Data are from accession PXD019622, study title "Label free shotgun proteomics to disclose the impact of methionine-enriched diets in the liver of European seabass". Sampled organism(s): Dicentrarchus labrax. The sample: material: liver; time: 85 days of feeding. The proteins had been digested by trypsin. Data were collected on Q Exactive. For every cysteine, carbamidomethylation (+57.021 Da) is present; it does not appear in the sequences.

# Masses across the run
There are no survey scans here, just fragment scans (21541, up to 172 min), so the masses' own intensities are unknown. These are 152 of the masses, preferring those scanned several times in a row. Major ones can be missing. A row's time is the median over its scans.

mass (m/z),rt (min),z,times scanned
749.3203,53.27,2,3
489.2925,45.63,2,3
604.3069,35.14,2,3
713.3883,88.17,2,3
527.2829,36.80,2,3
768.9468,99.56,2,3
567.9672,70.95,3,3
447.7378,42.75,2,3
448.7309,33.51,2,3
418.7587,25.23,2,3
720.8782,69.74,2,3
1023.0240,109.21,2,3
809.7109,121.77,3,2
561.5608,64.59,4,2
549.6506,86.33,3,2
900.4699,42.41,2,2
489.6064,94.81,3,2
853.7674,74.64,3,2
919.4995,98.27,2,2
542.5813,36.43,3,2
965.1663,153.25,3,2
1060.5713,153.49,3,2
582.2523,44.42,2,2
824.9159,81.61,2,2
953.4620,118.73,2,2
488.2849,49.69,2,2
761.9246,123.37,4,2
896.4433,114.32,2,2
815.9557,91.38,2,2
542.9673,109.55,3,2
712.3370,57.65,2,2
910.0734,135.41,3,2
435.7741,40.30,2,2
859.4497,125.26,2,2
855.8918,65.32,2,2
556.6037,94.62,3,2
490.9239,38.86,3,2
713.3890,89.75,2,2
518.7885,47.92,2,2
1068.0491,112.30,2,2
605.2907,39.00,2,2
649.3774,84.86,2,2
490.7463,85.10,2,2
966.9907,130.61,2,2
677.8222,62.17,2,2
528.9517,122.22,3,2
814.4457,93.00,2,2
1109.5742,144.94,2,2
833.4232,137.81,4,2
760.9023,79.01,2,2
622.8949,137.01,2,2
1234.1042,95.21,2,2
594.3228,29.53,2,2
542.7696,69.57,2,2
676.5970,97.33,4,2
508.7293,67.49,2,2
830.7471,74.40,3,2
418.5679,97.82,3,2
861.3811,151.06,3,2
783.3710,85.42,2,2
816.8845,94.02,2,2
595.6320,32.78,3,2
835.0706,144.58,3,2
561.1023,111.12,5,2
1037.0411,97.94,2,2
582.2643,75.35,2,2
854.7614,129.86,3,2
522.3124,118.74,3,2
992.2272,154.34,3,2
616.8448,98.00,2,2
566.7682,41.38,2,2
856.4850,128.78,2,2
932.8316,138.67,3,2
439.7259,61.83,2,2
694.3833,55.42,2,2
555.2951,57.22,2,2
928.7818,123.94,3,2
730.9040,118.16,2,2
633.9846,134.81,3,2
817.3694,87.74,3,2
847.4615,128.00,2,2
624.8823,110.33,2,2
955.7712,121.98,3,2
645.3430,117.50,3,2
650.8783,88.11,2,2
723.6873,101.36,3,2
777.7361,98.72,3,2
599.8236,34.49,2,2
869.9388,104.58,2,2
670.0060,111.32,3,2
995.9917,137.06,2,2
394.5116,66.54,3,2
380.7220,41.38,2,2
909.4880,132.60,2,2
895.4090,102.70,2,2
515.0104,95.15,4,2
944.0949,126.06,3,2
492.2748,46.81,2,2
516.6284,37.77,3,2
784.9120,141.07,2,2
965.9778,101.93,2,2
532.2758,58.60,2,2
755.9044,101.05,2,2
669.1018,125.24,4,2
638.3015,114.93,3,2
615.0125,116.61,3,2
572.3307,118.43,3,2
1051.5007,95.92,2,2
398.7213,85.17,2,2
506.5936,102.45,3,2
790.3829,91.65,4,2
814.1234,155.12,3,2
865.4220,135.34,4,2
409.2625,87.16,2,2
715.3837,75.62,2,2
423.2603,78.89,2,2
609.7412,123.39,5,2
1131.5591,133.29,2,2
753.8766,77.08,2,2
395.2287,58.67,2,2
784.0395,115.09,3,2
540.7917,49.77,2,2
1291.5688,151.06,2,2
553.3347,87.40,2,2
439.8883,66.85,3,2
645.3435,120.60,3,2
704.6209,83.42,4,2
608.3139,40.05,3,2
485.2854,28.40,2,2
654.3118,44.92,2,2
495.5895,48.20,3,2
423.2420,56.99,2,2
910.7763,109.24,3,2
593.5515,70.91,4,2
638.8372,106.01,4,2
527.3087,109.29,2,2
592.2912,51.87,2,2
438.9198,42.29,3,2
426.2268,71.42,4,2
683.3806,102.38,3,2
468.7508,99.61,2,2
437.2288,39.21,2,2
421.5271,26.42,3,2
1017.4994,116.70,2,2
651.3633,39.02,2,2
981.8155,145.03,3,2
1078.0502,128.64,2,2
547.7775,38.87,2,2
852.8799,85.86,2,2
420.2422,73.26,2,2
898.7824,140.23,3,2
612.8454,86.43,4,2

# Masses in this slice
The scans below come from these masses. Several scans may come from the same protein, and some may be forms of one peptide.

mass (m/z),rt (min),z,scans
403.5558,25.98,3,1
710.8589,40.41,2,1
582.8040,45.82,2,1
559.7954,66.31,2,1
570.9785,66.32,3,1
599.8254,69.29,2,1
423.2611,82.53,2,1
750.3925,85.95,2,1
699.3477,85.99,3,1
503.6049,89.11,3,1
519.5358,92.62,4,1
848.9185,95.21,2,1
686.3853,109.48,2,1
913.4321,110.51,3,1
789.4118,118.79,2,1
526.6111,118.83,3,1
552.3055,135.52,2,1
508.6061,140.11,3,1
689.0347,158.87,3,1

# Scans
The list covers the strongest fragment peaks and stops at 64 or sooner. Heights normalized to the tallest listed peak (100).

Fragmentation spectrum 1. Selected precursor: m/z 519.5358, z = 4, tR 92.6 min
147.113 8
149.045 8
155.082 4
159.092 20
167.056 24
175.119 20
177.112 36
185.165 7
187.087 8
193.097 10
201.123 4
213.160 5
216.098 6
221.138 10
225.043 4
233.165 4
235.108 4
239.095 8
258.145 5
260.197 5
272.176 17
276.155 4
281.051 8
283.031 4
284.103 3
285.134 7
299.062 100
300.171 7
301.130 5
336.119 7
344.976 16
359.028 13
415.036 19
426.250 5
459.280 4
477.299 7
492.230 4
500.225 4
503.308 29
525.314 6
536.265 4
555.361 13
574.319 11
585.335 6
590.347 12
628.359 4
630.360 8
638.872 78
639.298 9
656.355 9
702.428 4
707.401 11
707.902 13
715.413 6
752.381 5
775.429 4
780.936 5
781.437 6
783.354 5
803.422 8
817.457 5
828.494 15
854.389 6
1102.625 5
Interpretation: LWNTFHPPELVRPALER [very high, 99%]
Identified fragments:
147.113 8 ?
149.045 8 ?
155.082 4 ?
159.092 20 Imm-W
167.056 24 ?
175.119 20 y1
177.112 36 ?
185.165 7 ?
187.087 8 ?
193.097 10 ?
201.123 4 ?
213.160 5 ?
216.098 6 ?
221.138 10 ?
225.043 4 ?
233.165 4 ?
235.108 4 ?
239.095 8 ?
258.145 5 ?
260.197 5 ?
272.176 17 a2
276.155 4 ?
281.051 8 ?
283.031 4 ?
284.103 3 ?
285.134 7 ?
299.062 100 ?
300.171 7 b2
301.130 5 ?
336.119 7 ?
344.976 16 ?
359.028 13 ?
415.036 19 ?
426.250 5 y11 3+
459.280 4 ?
477.299 7 y8 2+
492.230 4 ?
500.225 4 internal-NTFH
503.308 29 ?
525.314 6 ?
536.265 4 ?
555.361 13 ?
574.319 11 ?
585.335 6 y5
590.347 12 y10 2+
628.359 4 ?
630.360 8 y11-NH3 2+
638.872 78 y11 2+
639.298 9 ?
656.355 9 ?
702.428 4 ?
707.401 11 y12 2+
707.902 13 y12 2+ iso1
715.413 6 ?
752.381 5 ?
775.429 4 ?
780.936 5 y13 2+
781.437 6 y13 2+ iso1
783.354 5 ?
803.422 8 ?
817.457 5 ?
828.494 15 ?
854.389 6 ?
1102.625 5 ?

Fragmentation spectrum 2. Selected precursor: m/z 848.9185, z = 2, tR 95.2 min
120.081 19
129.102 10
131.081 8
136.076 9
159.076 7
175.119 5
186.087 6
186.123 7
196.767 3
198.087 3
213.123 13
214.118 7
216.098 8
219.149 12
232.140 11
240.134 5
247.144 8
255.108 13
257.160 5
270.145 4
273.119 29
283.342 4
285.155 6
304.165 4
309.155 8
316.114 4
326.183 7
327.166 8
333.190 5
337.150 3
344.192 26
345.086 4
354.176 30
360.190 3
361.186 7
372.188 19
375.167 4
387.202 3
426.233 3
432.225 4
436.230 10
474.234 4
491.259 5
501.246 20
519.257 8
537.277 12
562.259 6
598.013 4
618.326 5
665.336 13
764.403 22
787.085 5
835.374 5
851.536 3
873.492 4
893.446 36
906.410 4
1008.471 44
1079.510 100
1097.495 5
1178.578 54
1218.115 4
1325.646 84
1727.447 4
Interpretation: SAGGVFVADEVQTGFGR [very high, 99%]
Identified fragments:
120.081 19 Imm-F
129.102 10 ?
131.081 8 a2
136.076 9 ?
159.076 7 b2
175.119 5 y1
186.087 6 internal-AGG
186.123 7 ?
196.767 3 ?
198.087 3 b3-H2O
213.123 13 ?
214.118 7 internal-GGV
216.098 8 b3
219.149 12 internal-VF-CO
232.140 11 y2
240.134 5 ?
247.144 8 internal-VF
255.108 13 b4-H2O
257.160 5 ?
270.145 4 ?
273.119 29 b4
283.342 4 ?
285.155 6 internal-AGGV
304.165 4 internal-GVF
309.155 8 ?
316.114 4 internal-ADE
326.183 7 ?
327.166 8 ?
333.190 5 ?
337.150 3 ?
344.192 26 a5
345.086 4 ?
354.176 30 b5-H2O
360.190 3 ?
361.186 7 internal-GGVF
372.188 19 b5
375.167 4 ?
387.202 3 ?
426.233 3 ?
432.225 4 ?
436.230 10 y4
474.234 4 ?
491.259 5 a6
501.246 20 b6-H2O
519.257 8 b6
537.277 12 y5
562.259 6 ?
598.013 4 ?
618.326 5 b7
665.336 13 y6
764.403 22 y7
787.085 5 ?
835.374 5 ?
851.536 3 ?
873.492 4 ?
893.446 36 y8
906.410 4 ?
1008.471 44 y9
1079.510 100 y10
1097.495 5 ?
1178.578 54 y11
1218.115 4 ?
1325.646 84 y12
1727.447 4 ?

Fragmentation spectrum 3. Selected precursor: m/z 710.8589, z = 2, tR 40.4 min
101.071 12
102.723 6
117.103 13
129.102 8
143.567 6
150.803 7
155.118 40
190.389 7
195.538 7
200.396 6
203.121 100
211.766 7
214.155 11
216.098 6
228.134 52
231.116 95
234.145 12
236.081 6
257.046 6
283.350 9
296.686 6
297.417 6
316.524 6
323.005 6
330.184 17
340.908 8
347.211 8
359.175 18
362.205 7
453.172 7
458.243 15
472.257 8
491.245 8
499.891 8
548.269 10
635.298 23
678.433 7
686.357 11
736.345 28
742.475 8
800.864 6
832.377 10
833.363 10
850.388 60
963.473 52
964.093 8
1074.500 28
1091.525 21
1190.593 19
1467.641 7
Interpretation: VMVQINTSGEQSK [very high, 99%]
Identified fragments:
101.071 12 Imm-Q
102.723 6 ?
117.103 13 ?
129.102 8 y1-H2O
143.567 6 ?
150.803 7 ?
155.118 40 ?
190.389 7 ?
195.538 7 ?
200.396 6 ?
203.121 100 a2
211.766 7 ?
214.155 11 ?
216.098 6 internal-NT
228.134 52 internal-VQ
231.116 95 b2
234.145 12 y2
236.081 6 ?
257.046 6 ?
283.350 9 ?
296.686 6 ?
297.417 6 ?
316.524 6 ?
323.005 6 ?
330.184 17 b3
340.908 8 ?
347.211 8 ?
359.175 18 internal-MVQ
362.205 7 y3
453.172 7 ?
458.243 15 b4
472.257 8 internal-MVQI
491.245 8 y4
499.891 8 ?
548.269 10 y5
635.298 23 y6
678.433 7 ?
686.357 11 ?
736.345 28 y7
742.475 8 ?
800.864 6 ?
832.377 10 y8-H2O
833.363 10 y8-NH3
850.388 60 y8
963.473 52 y9
964.093 8 ?
1074.500 28 y10-NH3
1091.525 21 y10
1190.593 19 y11
1467.641 7 ?

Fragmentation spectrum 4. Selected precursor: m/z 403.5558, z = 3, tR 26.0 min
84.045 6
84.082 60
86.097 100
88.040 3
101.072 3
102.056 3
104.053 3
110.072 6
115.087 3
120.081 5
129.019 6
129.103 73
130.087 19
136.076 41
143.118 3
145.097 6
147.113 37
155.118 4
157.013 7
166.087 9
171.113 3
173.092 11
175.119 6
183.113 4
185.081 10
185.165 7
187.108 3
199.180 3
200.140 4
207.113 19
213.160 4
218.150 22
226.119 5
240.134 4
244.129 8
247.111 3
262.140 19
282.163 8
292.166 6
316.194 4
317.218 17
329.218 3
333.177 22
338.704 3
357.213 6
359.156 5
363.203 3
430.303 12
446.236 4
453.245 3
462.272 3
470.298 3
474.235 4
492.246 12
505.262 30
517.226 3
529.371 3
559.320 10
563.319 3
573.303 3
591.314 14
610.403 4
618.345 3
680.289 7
Interpretation: AYKEVLTAADK [very high, 98%]
Identified fragments:
84.045 6 Imm-E-H2O
84.082 60 Imm-K-NH3
86.097 100 Imm-L/I
88.040 3 Imm-D
101.072 3 ?
102.056 3 Imm-E
104.053 3 ?
110.072 6 ?
115.087 3 ?
120.081 5 ?
129.019 6 ?
129.103 73 y1-H2O
130.087 19 y1-NH3
136.076 41 Imm-Y
143.118 3 ?
145.097 6 internal-TA-CO
147.113 37 y1
155.118 4 ?
157.013 7 ?
166.087 9 ?
171.113 3 ?
173.092 11 internal-TA
175.119 6 ?
183.113 4 ?
185.081 10 ?
185.165 7 internal-VL-CO
187.108 3 ?
199.180 3 ?
200.140 4 ?
207.113 19 a2
213.160 4 internal-VL
218.150 22 ?
226.119 5 ?
240.134 4 ?
244.129 8 y2-H2O
247.111 3 ?
262.140 19 y2
282.163 8 ?
292.166 6 internal-YK
316.194 4 ?
317.218 17 ?
329.218 3 ?
333.177 22 y3
338.704 3 ?
357.213 6 internal-KEV
359.156 5 internal-TAAD
363.203 3 b3
430.303 12 ?
446.236 4 ?
453.245 3 ?
462.272 3 ?
470.298 3 internal-KEVL
474.235 4 b4-H2O
492.246 12 b4
505.262 30 y5
517.226 3 ?
529.371 3 ?
559.320 10 ?
563.319 3 a5
573.303 3 b5-H2O
591.314 14 b5
610.403 4 ?
618.345 3 y6
680.289 7 ?

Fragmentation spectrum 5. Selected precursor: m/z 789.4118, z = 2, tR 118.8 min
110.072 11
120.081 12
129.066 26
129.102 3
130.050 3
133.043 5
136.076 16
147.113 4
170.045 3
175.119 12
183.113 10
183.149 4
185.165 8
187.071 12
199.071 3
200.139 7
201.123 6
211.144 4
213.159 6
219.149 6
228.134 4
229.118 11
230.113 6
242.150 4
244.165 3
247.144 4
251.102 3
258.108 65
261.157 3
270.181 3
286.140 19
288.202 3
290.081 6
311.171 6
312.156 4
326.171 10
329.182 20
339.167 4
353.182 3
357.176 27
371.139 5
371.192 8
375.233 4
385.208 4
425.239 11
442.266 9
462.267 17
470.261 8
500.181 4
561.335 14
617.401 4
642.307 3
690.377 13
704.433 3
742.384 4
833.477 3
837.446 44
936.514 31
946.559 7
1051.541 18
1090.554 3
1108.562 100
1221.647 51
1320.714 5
Interpretation: AGEVLGDVFEVSSIR [very high, 99%]
Identified fragments:
110.072 11 ?
120.081 12 Imm-F
129.066 26 b2
129.102 3 ?
130.050 3 ?
133.043 5 ?
136.076 16 ?
147.113 4 ?
170.045 3 ?
175.119 12 y1
183.113 10 internal-SI-H2O
183.149 4 ?
185.165 8 internal-VL-CO
187.071 12 internal-GE
199.071 3 ?
200.139 7 ?
201.123 6 internal-SI
211.144 4 ?
213.159 6 internal-VL
219.149 6 internal-VF-CO
228.134 4 ?
229.118 11 internal-EV
230.113 6 a3
242.150 4 ?
244.165 3 ?
247.144 4 internal-VF
251.102 3 ?
258.108 65 b3
261.157 3 ?
270.181 3 internal-VLG
286.140 19 internal-GEV
288.202 3 y2
290.081 6 ?
311.171 6 ?
312.156 4 ?
326.171 10 ?
329.182 20 a4
339.167 4 b4-H2O
353.182 3 ?
357.176 27 b4
371.139 5 ?
371.192 8 ?
375.233 4 y3
385.208 4 internal-VLGD
425.239 11 ?
442.266 9 a5
462.267 17 y4
470.261 8 b5
500.181 4 ?
561.335 14 y5
617.401 4 ?
642.307 3 b7
690.377 13 y6
704.433 3 ?
742.384 4 ?
833.477 3 ?
837.446 44 y7
936.514 31 y8
946.559 7 ?
1051.541 18 y9
1090.554 3 y10-H2O
1108.562 100 y10
1221.647 51 y11
1320.714 5 y12

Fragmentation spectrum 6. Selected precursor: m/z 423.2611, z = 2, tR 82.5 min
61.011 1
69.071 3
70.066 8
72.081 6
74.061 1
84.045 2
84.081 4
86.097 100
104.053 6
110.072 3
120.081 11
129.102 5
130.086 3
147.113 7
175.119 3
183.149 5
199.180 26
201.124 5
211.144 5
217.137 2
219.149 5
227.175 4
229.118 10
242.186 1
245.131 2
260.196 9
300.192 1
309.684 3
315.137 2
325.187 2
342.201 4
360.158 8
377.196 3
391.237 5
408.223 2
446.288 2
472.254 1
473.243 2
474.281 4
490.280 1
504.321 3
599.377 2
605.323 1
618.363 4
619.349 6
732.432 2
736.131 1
Interpretation: IIVEMIK [moderate, 70%]; LLDIFPK [very low, 10%]
The fragments do not clearly separate these candidates.
Identified fragments (first sequence):
61.011 1 ?
69.071 3 ?
70.066 8 ?
72.081 6 Imm-V
74.061 1 ?
84.045 2 Imm-E-H2O
84.081 4 Imm-K-NH3
86.097 100 Imm-L/I
104.053 6 Imm-M
110.072 3 ?
120.081 11 ?
129.102 5 y1-H2O
130.086 3 y1-NH3
147.113 7 y1
175.119 3 ?
183.149 5 ?
199.180 26 a2
201.124 5 internal-VE-CO
211.144 5 ?
217.137 2 internal-MI-CO
219.149 5 ?
227.175 4 b2
229.118 10 internal-VE
242.186 1 y2-H2O
245.131 2 internal-MI
260.196 9 y2
300.192 1 ?
309.684 3 ?
315.137 2 ?
325.187 2 ?
342.201 4 internal-IVE
360.158 8 internal-VEM
377.196 3 ?
391.237 5 y3
408.223 2 ?
446.288 2 ?
472.254 1 ?
473.243 2 internal-IVEM
474.281 4 ?
490.280 1 ?
504.321 3 ?
599.377 2 ?
605.323 1 ?
618.363 4 ?
619.349 6 y5
732.432 2 y6
736.131 1 ?

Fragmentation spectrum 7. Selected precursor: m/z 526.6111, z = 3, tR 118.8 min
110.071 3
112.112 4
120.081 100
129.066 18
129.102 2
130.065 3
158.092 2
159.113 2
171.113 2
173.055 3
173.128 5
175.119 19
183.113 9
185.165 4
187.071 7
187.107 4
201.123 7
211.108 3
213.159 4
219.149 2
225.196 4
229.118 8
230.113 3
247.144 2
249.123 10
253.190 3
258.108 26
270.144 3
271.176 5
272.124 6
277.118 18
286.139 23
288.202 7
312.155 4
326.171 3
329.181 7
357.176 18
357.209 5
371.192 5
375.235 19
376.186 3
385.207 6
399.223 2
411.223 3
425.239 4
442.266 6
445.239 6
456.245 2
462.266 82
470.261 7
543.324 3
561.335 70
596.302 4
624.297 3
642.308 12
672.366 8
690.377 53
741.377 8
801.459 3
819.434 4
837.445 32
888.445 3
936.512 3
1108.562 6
The same neutral mass as scan 5, in a different charge state and at about the same time. Shared peaks include scan 5's y2, y3, y4, y5, y6, y7, y8 and y10.
Interpretation: AGEVLGDVFEVSSIR [very high, 99%]
Identified fragments:
110.071 3 ?
112.112 4 ?
120.081 100 Imm-F
129.066 18 b2
129.102 2 ?
130.065 3 ?
158.092 2 y1-NH3
159.113 2 internal-VS-CO
171.113 2 internal-LG
173.055 3 internal-GD
173.128 5 internal-SI-CO
175.119 19 y1
183.113 9 internal-SI-H2O
185.165 4 internal-VL-CO
187.071 7 internal-GE
187.107 4 internal-VS
201.123 7 internal-SI
211.108 3 internal-EV-H2O
213.159 4 internal-VL
219.149 2 internal-VF-CO
225.196 4 ?
229.118 8 internal-EV
230.113 3 a3
247.144 2 internal-VF
249.123 10 internal-FE-CO
253.190 3 ?
258.108 26 b3
270.144 3 ?
271.176 5 y2-NH3
272.124 6 internal-GDV
277.118 18 internal-FE
286.139 23 internal-GEV
288.202 7 y2
312.155 4 ?
326.171 3 ?
329.181 7 a4
357.176 18 b4
357.209 5 ?
371.192 5 ?
375.235 19 y3
376.186 3 internal-VFE
385.207 6 internal-VLGD
399.223 2 internal-GEVL
411.223 3 ?
425.239 4 ?
442.266 6 a5
445.239 6 y4-NH3
456.245 2 ?
462.266 82 y4
470.261 7 b5
543.324 3 y5-H2O
561.335 70 y5
596.302 4 ?
624.297 3 b7-H2O
642.308 12 b7
672.366 8 y6-H2O
690.377 53 y6
741.377 8 b8
801.459 3 ?
819.434 4 y7-H2O
837.445 32 y7
888.445 3 b9
936.512 3 y8
1108.562 6 y10

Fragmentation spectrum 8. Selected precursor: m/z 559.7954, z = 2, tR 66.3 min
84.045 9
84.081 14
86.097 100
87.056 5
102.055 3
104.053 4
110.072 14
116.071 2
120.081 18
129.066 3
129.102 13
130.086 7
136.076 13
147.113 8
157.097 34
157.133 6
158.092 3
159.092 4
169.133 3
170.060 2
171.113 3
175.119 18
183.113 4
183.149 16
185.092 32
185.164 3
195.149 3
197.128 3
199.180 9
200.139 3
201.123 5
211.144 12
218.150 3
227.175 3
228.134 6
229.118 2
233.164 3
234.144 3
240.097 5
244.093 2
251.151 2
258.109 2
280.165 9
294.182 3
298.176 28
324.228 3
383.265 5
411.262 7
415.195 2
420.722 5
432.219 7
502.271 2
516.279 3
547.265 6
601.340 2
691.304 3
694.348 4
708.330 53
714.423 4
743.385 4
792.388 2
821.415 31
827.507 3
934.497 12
Interpretation: SPLLFEQER [very high, 99%]
Identified fragments:
84.045 9 Imm-E-H2O
84.081 14 ?
86.097 100 Imm-L/I
87.056 5 ?
102.055 3 Imm-E
104.053 4 ?
110.072 14 ?
116.071 2 ?
120.081 18 Imm-F
129.066 3 ?
129.102 13 ?
130.086 7 ?
136.076 13 ?
147.113 8 ?
157.097 34 a2
157.133 6 ?
158.092 3 y1-NH3
159.092 4 ?
169.133 3 ?
170.060 2 ?
171.113 3 ?
175.119 18 y1
183.113 4 ?
183.149 16 internal-PL-CO
185.092 32 b2
185.164 3 ?
195.149 3 ?
197.128 3 ?
199.180 9 internal-LL-CO
200.139 3 ?
201.123 5 ?
211.144 12 internal-PL
218.150 3 ?
227.175 3 internal-LL
228.134 6 ?
229.118 2 ?
233.164 3 ?
234.144 3 ?
240.097 5 internal-EQ-H2O
244.093 2 ?
251.151 2 ?
258.109 2 internal-EQ
280.165 9 b3-H2O
294.182 3 ?
298.176 28 b3
324.228 3 internal-PLL
383.265 5 a4
411.262 7 b4
415.195 2 y3-NH3
420.722 5 ?
432.219 7 y3
502.271 2 ?
516.279 3 y8 2+
547.265 6 ?
601.340 2 ?
691.304 3 y5-NH3
694.348 4 ?
708.330 53 y5
714.423 4 ?
743.385 4 ?
792.388 2 ?
821.415 31 y6
827.507 3 ?
934.497 12 y7

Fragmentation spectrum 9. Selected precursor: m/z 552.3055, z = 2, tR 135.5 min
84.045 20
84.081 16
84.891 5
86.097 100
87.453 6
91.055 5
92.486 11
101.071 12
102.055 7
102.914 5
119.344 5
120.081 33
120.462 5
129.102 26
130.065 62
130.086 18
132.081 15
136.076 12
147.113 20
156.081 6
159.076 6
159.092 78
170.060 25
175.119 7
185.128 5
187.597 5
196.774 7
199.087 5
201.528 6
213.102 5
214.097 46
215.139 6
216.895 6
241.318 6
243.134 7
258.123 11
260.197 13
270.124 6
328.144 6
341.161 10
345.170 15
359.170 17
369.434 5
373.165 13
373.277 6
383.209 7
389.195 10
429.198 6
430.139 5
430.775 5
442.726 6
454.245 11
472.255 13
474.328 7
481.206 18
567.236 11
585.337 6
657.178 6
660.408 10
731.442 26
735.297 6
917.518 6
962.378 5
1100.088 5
Interpretation: WWAWTLIK [very high, 99%]
Identified fragments:
84.045 20 ?
84.081 16 Imm-K-NH3
84.891 5 ?
86.097 100 Imm-L/I
87.453 6 ?
91.055 5 ?
92.486 11 ?
101.071 12 ?
102.055 7 ?
102.914 5 ?
119.344 5 ?
120.081 33 ?
120.462 5 ?
129.102 26 y1-H2O
130.065 62 ?
130.086 18 y1-NH3
132.081 15 ?
136.076 12 ?
147.113 20 y1
156.081 6 ?
159.076 6 ?
159.092 78 Imm-W
170.060 25 ?
175.119 7 ?
185.128 5 ?
187.597 5 ?
196.774 7 ?
199.087 5 ?
201.528 6 ?
213.102 5 ?
214.097 46 ?
215.139 6 ?
216.895 6 ?
241.318 6 ?
243.134 7 ?
258.123 11 ?
260.197 13 y2
270.124 6 ?
328.144 6 ?
341.161 10 internal-AWT-H2O
345.170 15 a2
359.170 17 internal-AWT
369.434 5 ?
373.165 13 b2
373.277 6 y3
383.209 7 ?
389.195 10 ?
429.198 6 ?
430.139 5 ?
430.775 5 ?
442.726 6 ?
454.245 11 ?
472.255 13 internal-AWTL
474.328 7 y4
481.206 18 ?
567.236 11 ?
585.337 6 ?
657.178 6 ?
660.408 10 y5
731.442 26 y6
735.297 6 ?
917.518 6 y7
962.378 5 ?
1100.088 5 ?

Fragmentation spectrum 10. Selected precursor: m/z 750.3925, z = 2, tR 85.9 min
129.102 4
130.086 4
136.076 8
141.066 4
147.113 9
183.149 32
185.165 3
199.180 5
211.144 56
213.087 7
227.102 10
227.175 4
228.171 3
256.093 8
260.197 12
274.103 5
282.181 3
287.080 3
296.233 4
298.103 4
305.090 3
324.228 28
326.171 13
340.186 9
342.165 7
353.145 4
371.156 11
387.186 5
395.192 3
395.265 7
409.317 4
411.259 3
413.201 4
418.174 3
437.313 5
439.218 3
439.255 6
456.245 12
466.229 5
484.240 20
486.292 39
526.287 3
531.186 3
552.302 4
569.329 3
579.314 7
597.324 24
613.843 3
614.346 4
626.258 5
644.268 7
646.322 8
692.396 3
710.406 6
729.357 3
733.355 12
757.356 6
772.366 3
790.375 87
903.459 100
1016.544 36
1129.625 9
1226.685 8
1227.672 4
Interpretation: ASDPLILGSCPEIK [very high, 99%]
Identified fragments:
129.102 4 y1-H2O
130.086 4 y1-NH3
136.076 8 ?
141.066 4 b2-H2O
147.113 9 y1
183.149 32 internal-PL-CO
185.165 3 ?
199.180 5 internal-LI-CO
211.144 56 internal-PL
213.087 7 internal-DP
227.102 10 internal-PE
227.175 4 internal-LI
228.171 3 ?
256.093 8 b3-H2O
260.197 12 y2
274.103 5 b3
282.181 3 ?
287.080 3 internal-GSC-H2O
296.233 4 ?
298.103 4 ?
305.090 3 internal-GSC
324.228 28 internal-PLI
326.171 13 internal-DPL
340.186 9 internal-PEI
342.165 7 ?
353.145 4 b4-H2O
371.156 11 b4
387.186 5 ?
395.192 3 ?
395.265 7 ?
409.317 4 ?
411.259 3 ?
413.201 4 internal-SDPL
418.174 3 internal-LGSC
437.313 5 internal-PLIL
439.218 3 ?
439.255 6 internal-DPLI
456.245 12 a5
466.229 5 b5-H2O
484.240 20 b5
486.292 39 y4
526.287 3 ?
531.186 3 ?
552.302 4 ?
569.329 3 a6
579.314 7 b6-H2O
597.324 24 b6
613.843 3 y11 2+
614.346 4 y11 2+ iso1
626.258 5 ?
644.268 7 ?
646.322 8 y5
692.396 3 b7-H2O
710.406 6 b7
729.357 3 ?
733.355 12 y6
757.356 6 ?
772.366 3 y7-H2O
790.375 87 y7
903.459 100 y8
1016.544 36 y9
1129.625 9 y10
1226.685 8 y11
1227.672 4 ?

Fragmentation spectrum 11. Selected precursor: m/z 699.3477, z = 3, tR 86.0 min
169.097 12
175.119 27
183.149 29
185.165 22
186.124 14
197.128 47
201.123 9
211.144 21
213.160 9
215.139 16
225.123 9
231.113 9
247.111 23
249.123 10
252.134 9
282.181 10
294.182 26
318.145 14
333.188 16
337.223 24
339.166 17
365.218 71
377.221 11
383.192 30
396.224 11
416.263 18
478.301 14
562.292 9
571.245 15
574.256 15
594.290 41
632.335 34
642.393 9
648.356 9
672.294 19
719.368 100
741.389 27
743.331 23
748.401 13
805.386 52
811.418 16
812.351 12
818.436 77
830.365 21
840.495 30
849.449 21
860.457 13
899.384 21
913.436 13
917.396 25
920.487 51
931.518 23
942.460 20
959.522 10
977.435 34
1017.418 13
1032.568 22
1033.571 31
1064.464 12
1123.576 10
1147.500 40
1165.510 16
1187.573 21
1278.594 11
Interpretation: RDSPDTASSFTLVSSELQR [very high, 99%]
Identified fragments:
169.097 12 ?
175.119 27 y1
183.149 29 ?
185.165 22 ?
186.124 14 ?
197.128 47 ?
201.123 9 ?
211.144 21 ?
213.160 9 ?
215.139 16 ?
225.123 9 ?
231.113 9 ?
247.111 23 ?
249.123 10 ?
252.134 9 ?
282.181 10 ?
294.182 26 ?
318.145 14 ?
333.188 16 ?
337.223 24 ?
339.166 17 ?
365.218 71 ?
377.221 11 ?
383.192 30 ?
396.224 11 ?
416.263 18 y3
478.301 14 ?
562.292 9 ?
571.245 15 b5
574.256 15 b11-H2O 2+
594.290 41 ?
632.335 34 y5
642.393 9 ?
648.356 9 ?
672.294 19 b6
719.368 100 y6
741.389 27 ?
743.331 23 b7
748.401 13 ?
805.386 52 ?
811.418 16 ?
812.351 12 b8-H2O
818.436 77 y7
830.365 21 b8
840.495 30 ?
849.449 21 ?
860.457 13 ?
899.384 21 b9-H2O
913.436 13 ?
917.396 25 b9
920.487 51 ?
931.518 23 y8
942.460 20 ?
959.522 10 ?
977.435 34 ?
1017.418 13 ?
1032.568 22 y9
1033.571 31 ?
1064.464 12 b10
1123.576 10 ?
1147.500 40 b11-H2O
1165.510 16 b11
1187.573 21 ?
1278.594 11 b12

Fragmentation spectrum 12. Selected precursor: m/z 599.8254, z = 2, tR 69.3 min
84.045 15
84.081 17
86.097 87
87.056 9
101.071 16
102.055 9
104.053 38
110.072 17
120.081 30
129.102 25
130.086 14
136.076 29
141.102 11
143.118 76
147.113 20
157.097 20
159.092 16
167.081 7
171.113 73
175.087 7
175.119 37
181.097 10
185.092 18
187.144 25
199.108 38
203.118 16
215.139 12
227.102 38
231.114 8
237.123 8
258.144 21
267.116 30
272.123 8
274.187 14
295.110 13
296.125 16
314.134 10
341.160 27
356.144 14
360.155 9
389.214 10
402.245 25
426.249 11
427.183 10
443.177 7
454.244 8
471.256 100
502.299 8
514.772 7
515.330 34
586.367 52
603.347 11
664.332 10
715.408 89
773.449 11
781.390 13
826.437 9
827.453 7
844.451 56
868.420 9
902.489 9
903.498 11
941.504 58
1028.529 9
Interpretation: GLSPEEALQVR [very high, 99%]
Identified fragments:
84.045 15 Imm-E-H2O
84.081 17 ?
86.097 87 Imm-L/I
87.056 9 ?
101.071 16 Imm-Q
102.055 9 Imm-E
104.053 38 ?
110.072 17 ?
120.081 30 ?
129.102 25 ?
130.086 14 ?
136.076 29 ?
141.102 11 ?
143.118 76 a2
147.113 20 ?
157.097 20 internal-SP-CO
159.092 16 ?
167.081 7 internal-SP-H2O
171.113 73 b2
175.087 7 ?
175.119 37 y1
181.097 10 ?
185.092 18 internal-SP
187.144 25 ?
199.108 38 internal-PE-CO
203.118 16 ?
215.139 12 ?
227.102 38 internal-PE
231.114 8 ?
237.123 8 ?
258.144 21 b3
267.116 30 ?
272.123 8 ?
274.187 14 y2
295.110 13 ?
296.125 16 internal-SPE-H2O
314.134 10 internal-SPE
341.160 27 ?
356.144 14 internal-PEE
360.155 9 ?
389.214 10 ?
402.245 25 y3
426.249 11 ?
427.183 10 internal-PEEA
443.177 7 internal-SPEE
454.244 8 ?
471.256 100 y8 2+
502.299 8 ?
514.772 7 y9 2+
515.330 34 y4
586.367 52 y5
603.347 11 ?
664.332 10 ?
715.408 89 y6
773.449 11 ?
781.390 13 ?
826.437 9 y7-H2O
827.453 7 ?
844.451 56 y7
868.420 9 ?
902.489 9 ?
903.498 11 ?
941.504 58 y8
1028.529 9 y9

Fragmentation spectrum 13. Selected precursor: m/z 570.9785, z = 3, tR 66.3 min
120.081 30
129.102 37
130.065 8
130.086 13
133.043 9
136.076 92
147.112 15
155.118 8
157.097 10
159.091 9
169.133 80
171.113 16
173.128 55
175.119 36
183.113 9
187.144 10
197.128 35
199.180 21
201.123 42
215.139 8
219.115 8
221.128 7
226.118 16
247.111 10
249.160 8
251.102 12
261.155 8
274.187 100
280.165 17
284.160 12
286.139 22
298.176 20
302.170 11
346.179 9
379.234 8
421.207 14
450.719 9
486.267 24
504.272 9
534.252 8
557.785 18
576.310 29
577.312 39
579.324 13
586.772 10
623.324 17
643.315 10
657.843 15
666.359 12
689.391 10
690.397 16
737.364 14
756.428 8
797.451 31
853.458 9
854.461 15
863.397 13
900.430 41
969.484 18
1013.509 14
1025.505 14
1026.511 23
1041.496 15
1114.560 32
Interpretation: ISPVTVTIYNHPDVR [very high, 99%]
Identified fragments:
120.081 30 ?
129.102 37 ?
130.065 8 ?
130.086 13 ?
133.043 9 ?
136.076 92 Imm-Y
147.112 15 ?
155.118 8 ?
157.097 10 ?
159.091 9 ?
169.133 80 internal-PV-CO
171.113 16 ?
173.128 55 a2
175.119 36 y1
183.113 9 b2-H2O
187.144 10 internal-TI-CO
197.128 35 internal-PV
199.180 21 ?
201.123 42 b2
215.139 8 internal-TI
219.115 8 ?
221.128 7 ?
226.118 16 ?
247.111 10 ?
249.160 8 ?
251.102 12 ?
261.155 8 ?
274.187 100 y2
280.165 17 b3-H2O
284.160 12 internal-SPV
286.139 22 ?
298.176 20 b3
302.170 11 internal-TVT
346.179 9 ?
379.234 8 b4-H2O
421.207 14 ?
450.719 9 y7 2+
486.267 24 y4
504.272 9 y13 3+
534.252 8 ?
557.785 18 y9 2+
576.310 29 ?
577.312 39 ?
579.324 13 ?
586.772 10 ?
623.324 17 y5
643.315 10 ?
657.843 15 y11 2+
666.359 12 ?
689.391 10 ?
690.397 16 ?
737.364 14 y6
756.428 8 ?
797.451 31 ?
853.458 9 ?
854.461 15 ?
863.397 13 ?
900.430 41 y7
969.484 18 ?
1013.509 14 y8
1025.505 14 ?
1026.511 23 ?
1041.496 15 ?
1114.560 32 y9

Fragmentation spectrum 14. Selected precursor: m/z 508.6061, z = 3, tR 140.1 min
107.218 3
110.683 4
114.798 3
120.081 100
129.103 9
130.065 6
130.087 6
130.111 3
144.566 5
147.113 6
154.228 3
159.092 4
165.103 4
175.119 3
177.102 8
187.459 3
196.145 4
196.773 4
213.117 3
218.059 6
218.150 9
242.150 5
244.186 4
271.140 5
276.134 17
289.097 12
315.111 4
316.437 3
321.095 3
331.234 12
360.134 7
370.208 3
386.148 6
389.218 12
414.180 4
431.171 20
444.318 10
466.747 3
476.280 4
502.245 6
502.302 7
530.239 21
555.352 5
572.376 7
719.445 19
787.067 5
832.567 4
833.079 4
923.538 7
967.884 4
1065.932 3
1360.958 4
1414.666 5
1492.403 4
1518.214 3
Interpretation: CGAAAVAGFFQILAK [very high, 99%]
Identified fragments:
107.218 3 ?
110.683 4 ?
114.798 3 ?
120.081 100 Imm-F
129.103 9 y1-H2O
130.065 6 ?
130.087 6 y1-NH3
130.111 3 ?
144.566 5 ?
147.113 6 y1
154.228 3 ?
159.092 4 ?
165.103 4 ?
175.119 3 ?
177.102 8 ?
187.459 3 ?
196.145 4 ?
196.773 4 ?
213.117 3 ?
218.059 6 b2
218.150 9 y2
242.150 5 internal-QI
244.186 4 ?
271.140 5 internal-GAAA
276.134 17 internal-FQ
289.097 12 b3
315.111 4 ?
316.437 3 ?
321.095 3 ?
331.234 12 y3
360.134 7 b4
370.208 3 ?
386.148 6 ?
389.218 12 internal-FQI
414.180 4 ?
431.171 20 b5
444.318 10 y4
466.747 3 ?
476.280 4 ?
502.245 6 a6
502.302 7 internal-FQIL
530.239 21 b6
555.352 5 y5-NH3
572.376 7 y5
719.445 19 y6
787.067 5 ?
832.567 4 ?
833.079 4 ?
923.538 7 y8
967.884 4 ?
1065.932 3 ?
1360.958 4 ?
1414.666 5 ?
1492.403 4 ?
1518.214 3 ?

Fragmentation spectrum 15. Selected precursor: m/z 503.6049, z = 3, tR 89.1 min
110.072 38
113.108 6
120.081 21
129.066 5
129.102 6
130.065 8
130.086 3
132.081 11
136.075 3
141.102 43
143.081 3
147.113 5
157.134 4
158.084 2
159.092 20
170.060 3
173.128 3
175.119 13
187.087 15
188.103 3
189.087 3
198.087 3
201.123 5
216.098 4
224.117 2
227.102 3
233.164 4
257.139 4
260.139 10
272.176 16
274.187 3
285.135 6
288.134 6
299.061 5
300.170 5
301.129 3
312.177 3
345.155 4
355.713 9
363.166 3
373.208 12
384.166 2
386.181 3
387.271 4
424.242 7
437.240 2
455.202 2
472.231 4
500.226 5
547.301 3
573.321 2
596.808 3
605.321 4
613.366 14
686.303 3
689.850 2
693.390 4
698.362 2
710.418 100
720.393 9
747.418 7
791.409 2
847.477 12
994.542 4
Against scan 1, this peptide measures about 566.32 Da lighter. Recurring here: scan 1's b2 and y1. Shifted by that mass, divided by the ion's charge: scan 1's y11 2+ to 355.71 (y6 2+ here), y12 2+ to 424.24 (y7 2+ here).
Interpretation: LWNTFHPPELVR [very high, 99%]
Identified fragments:
110.072 38 Imm-H
113.108 6 ?
120.081 21 Imm-F
129.066 5 ?
129.102 6 ?
130.065 8 ?
130.086 3 ?
132.081 11 ?
136.075 3 ?
141.102 43 ?
143.081 3 ?
147.113 5 ?
157.134 4 ?
158.084 2 ?
159.092 20 Imm-W
170.060 3 ?
173.128 3 ?
175.119 13 y1
187.087 15 ?
188.103 3 internal-NT-CO
189.087 3 ?
198.087 3 internal-NT-H2O
201.123 5 ?
216.098 4 internal-NT
224.117 2 ?
227.102 3 internal-PE
233.164 4 ?
257.139 4 internal-FH-CO
260.139 10 ?
272.176 16 a2
274.187 3 y2
285.135 6 internal-FH
288.134 6 ?
299.061 5 ?
300.170 5 b2
301.129 3 internal-WN
312.177 3 ?
345.155 4 internal-NTF-H2O
355.713 9 y6 2+
363.166 3 internal-NTF
373.208 12 ?
384.166 2 ?
386.181 3 internal-TFH
387.271 4 y3
424.242 7 y7 2+
437.240 2 internal-PPEL
455.202 2 ?
472.231 4 ?
500.226 5 internal-NTFH
547.301 3 ?
573.321 2 ?
596.808 3 y10-NH3 2+
605.321 4 y10 2+
613.366 14 y5
686.303 3 ?
689.850 2 y11-NH3 2+
693.390 4 y6-NH3
698.362 2 y11 2+
710.418 100 y6
720.393 9 ?
747.418 7 ?
791.409 2 ?
847.477 12 y7
994.542 4 y8

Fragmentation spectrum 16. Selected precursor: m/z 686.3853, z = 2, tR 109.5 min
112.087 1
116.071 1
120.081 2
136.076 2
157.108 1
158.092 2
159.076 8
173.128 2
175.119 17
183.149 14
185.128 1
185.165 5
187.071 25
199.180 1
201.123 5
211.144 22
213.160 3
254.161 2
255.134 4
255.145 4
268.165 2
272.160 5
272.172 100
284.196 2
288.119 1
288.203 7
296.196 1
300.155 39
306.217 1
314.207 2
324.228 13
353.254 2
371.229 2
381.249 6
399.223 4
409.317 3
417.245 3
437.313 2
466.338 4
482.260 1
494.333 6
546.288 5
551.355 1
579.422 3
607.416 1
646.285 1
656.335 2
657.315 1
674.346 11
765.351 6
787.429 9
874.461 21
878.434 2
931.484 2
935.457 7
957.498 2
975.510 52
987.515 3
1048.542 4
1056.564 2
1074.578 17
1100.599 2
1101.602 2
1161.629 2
Interpretation: IPLLGLGTYGDPR [low, 50%]; IPLIGLGTYGDPR [low, 50%]
Leucine and isoleucine cannot be told apart here.
Identified fragments (first sequence):
112.087 1 Imm-R-NH3
116.071 1 ?
120.081 2 ?
136.076 2 Imm-Y
157.108 1 y1-H2O
158.092 2 y1-NH3
159.076 8 internal-GT
173.128 2 ?
175.119 17 y1
183.149 14 a2
185.128 1 ?
185.165 5 ?
187.071 25 ?
199.180 1 ?
201.123 5 ?
211.144 22 b2
213.160 3 ?
254.161 2 y2-H2O
255.134 4 ?
255.145 4 y2-NH3
268.165 2 ?
272.160 5 internal-LGT
272.172 100 y2
284.196 2 internal-LLG
288.119 1 ?
288.203 7 ?
296.196 1 ?
300.155 39 ?
306.217 1 b3-H2O
314.207 2 ?
324.228 13 b3
353.254 2 ?
371.229 2 ?
381.249 6 internal-PLLG
399.223 4 ?
409.317 3 a4
417.245 3 ?
437.313 2 b4
466.338 4 a5
482.260 1 ?
494.333 6 b5
546.288 5 ?
551.355 1 internal-PLLGLG
579.422 3 a6
607.416 1 b6
646.285 1 ?
656.335 2 ?
657.315 1 ?
674.346 11 ?
765.351 6 y7
787.429 9 ?
874.461 21 ?
878.434 2 y8
931.484 2 ?
935.457 7 y9
957.498 2 ?
975.510 52 ?
987.515 3 ?
1048.542 4 y10
1056.564 2 ?
1074.578 17 ?
1100.599 2 b11
1101.602 2 b11 iso1
1161.629 2 y11

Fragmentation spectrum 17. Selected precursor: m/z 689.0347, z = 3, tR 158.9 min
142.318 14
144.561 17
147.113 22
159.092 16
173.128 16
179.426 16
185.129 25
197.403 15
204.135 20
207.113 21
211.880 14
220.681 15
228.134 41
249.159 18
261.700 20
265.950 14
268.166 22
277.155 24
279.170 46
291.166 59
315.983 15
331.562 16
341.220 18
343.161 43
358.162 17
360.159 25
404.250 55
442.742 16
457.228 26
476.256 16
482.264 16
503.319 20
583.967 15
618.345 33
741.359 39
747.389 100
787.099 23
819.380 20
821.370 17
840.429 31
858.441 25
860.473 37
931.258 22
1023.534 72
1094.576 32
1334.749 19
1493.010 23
Interpretation: VQDMLATVLAYIEDVLSGK [very high, 99%]
Identified fragments:
142.318 14 ?
144.561 17 ?
147.113 22 y1
159.092 16 ?
173.128 16 ?
179.426 16 ?
185.129 25 internal-LA
197.403 15 ?
204.135 20 y2
207.113 21 ?
211.880 14 ?
220.681 15 ?
228.134 41 b2
249.159 18 internal-YI-CO
261.700 20 ?
265.950 14 ?
268.166 22 ?
277.155 24 internal-YI
279.170 46 ?
291.166 59 y3
315.983 15 ?
331.562 16 ?
341.220 18 ?
343.161 43 b3
358.162 17 internal-IED
360.159 25 internal-DML
404.250 55 y4
442.742 16 ?
457.228 26 internal-IEDV
476.256 16 ?
482.264 16 ?
503.319 20 y5
583.967 15 ?
618.345 33 y6
741.359 39 b7-H2O
747.389 100 y7
787.099 23 ?
819.380 20 ?
821.370 17 ?
840.429 31 b8-H2O
858.441 25 b8
860.473 37 y8
931.258 22 ?
1023.534 72 y9
1094.576 32 y10
1334.749 19 ?
1493.010 23 ?

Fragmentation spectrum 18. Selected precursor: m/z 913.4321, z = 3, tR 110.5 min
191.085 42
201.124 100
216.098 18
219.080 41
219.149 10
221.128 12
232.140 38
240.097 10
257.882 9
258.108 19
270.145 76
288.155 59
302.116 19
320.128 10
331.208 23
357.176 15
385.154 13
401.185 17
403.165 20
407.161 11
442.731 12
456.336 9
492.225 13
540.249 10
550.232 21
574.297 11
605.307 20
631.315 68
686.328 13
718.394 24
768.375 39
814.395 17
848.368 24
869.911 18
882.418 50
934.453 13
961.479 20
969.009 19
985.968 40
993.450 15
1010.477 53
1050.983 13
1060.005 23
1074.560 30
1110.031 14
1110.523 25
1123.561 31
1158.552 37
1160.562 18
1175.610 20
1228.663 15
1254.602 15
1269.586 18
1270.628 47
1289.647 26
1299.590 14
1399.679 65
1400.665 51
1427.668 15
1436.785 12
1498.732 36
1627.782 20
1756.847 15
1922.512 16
Interpretation: SISMTTFSQQEVEFLQNHGNEVGR [very high, 99%]
Identified fragments:
191.085 42 internal-SM-CO
201.124 100 b2
216.098 18 internal-SQ
219.080 41 internal-SM
219.149 10 ?
221.128 12 ?
232.140 38 y2
240.097 10 internal-QE-H2O
257.882 9 ?
258.108 19 internal-QE
270.145 76 b3-H2O
288.155 59 b3
302.116 19 internal-SMT-H2O
320.128 10 internal-SMT
331.208 23 y3
357.176 15 internal-QEV
385.154 13 ?
401.185 17 b4-H2O
403.165 20 ?
407.161 11 ?
442.731 12 ?
456.336 9 ?
492.225 13 ?
540.249 10 ?
550.232 21 ?
574.297 11 y5
605.307 20 ?
631.315 68 y6
686.328 13 ?
718.394 24 ?
768.375 39 ?
814.395 17 y14 2+
848.368 24 ?
869.911 18 y15-NH3 2+
882.418 50 y8
934.453 13 ?
961.479 20 ?
969.009 19 ?
985.968 40 y17 2+
993.450 15 y9-NH3
1010.477 53 y9
1050.983 13 y18-NH3 2+
1060.005 23 ?
1074.560 30 ?
1110.031 14 y19 2+
1110.523 25 ?
1123.561 31 y10
1158.552 37 ?
1160.562 18 ?
1175.610 20 ?
1228.663 15 ?
1254.602 15 ?
1269.586 18 y22 2+
1270.628 47 y11
1289.647 26 ?
1299.590 14 ?
1399.679 65 y12
1400.665 51 ?
1427.668 15 ?
1436.785 12 ?
1498.732 36 y13
1627.782 20 y14
1756.847 15 ?
1922.512 16 ?

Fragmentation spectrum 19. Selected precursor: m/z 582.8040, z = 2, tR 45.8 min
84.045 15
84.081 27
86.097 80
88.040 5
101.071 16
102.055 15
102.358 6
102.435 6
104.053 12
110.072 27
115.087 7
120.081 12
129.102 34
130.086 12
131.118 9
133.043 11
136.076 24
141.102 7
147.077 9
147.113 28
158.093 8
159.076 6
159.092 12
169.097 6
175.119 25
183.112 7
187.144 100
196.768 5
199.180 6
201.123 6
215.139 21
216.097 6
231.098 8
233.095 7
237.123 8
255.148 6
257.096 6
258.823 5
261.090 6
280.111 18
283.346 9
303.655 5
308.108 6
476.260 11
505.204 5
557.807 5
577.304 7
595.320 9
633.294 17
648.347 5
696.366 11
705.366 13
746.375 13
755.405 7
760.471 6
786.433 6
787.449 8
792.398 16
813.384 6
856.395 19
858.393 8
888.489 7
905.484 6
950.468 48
Interpretation: TISASGATGPFR [very high, 99%]
Identified fragments:
84.045 15 ?
84.081 27 ?
86.097 80 Imm-L/I
88.040 5 ?
101.071 16 ?
102.055 15 ?
102.358 6 ?
102.435 6 ?
104.053 12 ?
110.072 27 ?
115.087 7 ?
120.081 12 Imm-F
129.102 34 ?
130.086 12 ?
131.118 9 ?
133.043 11 ?
136.076 24 ?
141.102 7 ?
147.077 9 ?
147.113 28 ?
158.093 8 y1-NH3
159.076 6 internal-SA
159.092 12 ?
169.097 6 ?
175.119 25 y1
183.112 7 internal-IS-H2O
187.144 100 a2
196.768 5 ?
199.180 6 ?
201.123 6 internal-IS
215.139 21 b2
216.097 6 internal-ASG
231.098 8 ?
233.095 7 ?
237.123 8 ?
255.148 6 ?
257.096 6 ?
258.823 5 ?
261.090 6 ?
280.111 18 ?
283.346 9 ?
303.655 5 ?
308.108 6 ?
476.260 11 y4
505.204 5 ?
557.807 5 ?
577.304 7 y5
595.320 9 ?
633.294 17 ?
648.347 5 y6
696.366 11 ?
705.366 13 y7
746.375 13 b9
755.405 7 ?
760.471 6 ?
786.433 6 ?
787.449 8 ?
792.398 16 y8
813.384 6 ?
856.395 19 ?
858.393 8 ?
888.489 7 ?
905.484 6 ?
950.468 48 y10

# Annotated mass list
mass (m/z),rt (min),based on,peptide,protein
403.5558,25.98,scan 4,AYKEVLTAADK,Cytochrome c oxidase subunit 4 (A0A8C4HR45)
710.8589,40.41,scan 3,VMVQINTSGEQSK,PROSC
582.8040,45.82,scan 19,TISASGATGPFR,agfg2
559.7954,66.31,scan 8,SPLLFEQER,Unconventional myosin-Id (A0A8C4ICI5)
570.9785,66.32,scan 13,ISPVTVTIYNHPDVR,nup210
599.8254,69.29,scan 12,GLSPEEALQVR,Unconventional myosin-Id (A0A8C4ICI5)
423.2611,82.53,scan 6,IIVEMIK (uncertain),-
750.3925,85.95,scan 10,ASDPLILGSCPEIK,PROSC
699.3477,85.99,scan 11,RDSPDTASSFTLVSSELQR,Unconventional myosin-Id (A0A8C4ICI5)
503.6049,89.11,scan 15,LWNTFHPPELVR,NADP-dependent oxidoreductase domain-containing protein (A0A8C4NWF5)
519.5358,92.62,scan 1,LWNTFHPPELVRPALER,NADP-dependent oxidoreductase domain-containing protein (A0A8C4NWF5)
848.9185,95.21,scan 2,SAGGVFVADEVQTGFGR,phykpl
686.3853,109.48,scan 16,IPLLGLGTYGDPR (I or L uncertain),NADP-dependent oxidoreductase domain-containing protein (A0A8C4NWF5)
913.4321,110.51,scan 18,SISMTTFSQQEVEFLQNHGNEVGR,agfg2
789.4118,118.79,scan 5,AGEVLGDVFEVSSIR,Zgc:152830 (A0A8C4IL49)
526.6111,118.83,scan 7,AGEVLGDVFEVSSIR,Zgc:152830 (A0A8C4IL49)
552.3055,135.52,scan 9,WWAWTLIK,Unconventional myosin-Id (A0A8C4ICI5)
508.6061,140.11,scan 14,CGAAAVAGFFQILAK,Zgc:152830 (A0A8C4IL49)
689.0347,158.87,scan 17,VQDMLATVLAYIEDVLSGK,EIF3F

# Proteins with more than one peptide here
- Scans 1, 15 and 16: 3 peptides of NADP-dependent oxidoreductase domain-containing protein (LOC127353522, A0A8C4NWF5). These scans cover residues 18-30 and 88-104 of its 341 residues.
- Scans 3 and 10: 2 peptides of Pyridoxal phosphate homeostasis protein (PROSC, A0A8P4GQX9). These scans cover residues 74-87 and 140-152 of its 294 residues.
- Scans 5, 7 and 14: 2 peptides of Zgc:152830 (zgc:152830, A0A8C4IL49). These scans cover residues 289-303 and 412-426 of its 517 residues.
- Scans 8, 9, 11 and 12: 4 peptides of Unconventional myosin-Id (A0A8C4ICI5). These scans cover residues 597-605, 783-801 and 830-848 of its 979 residues.
- Scans 18 and 19: 2 peptides of ArfGAP with FG repeats 2 (agfg2, A0A8P4K7D5). These scans cover residues 67-90 and 252-263 of its 542 residues.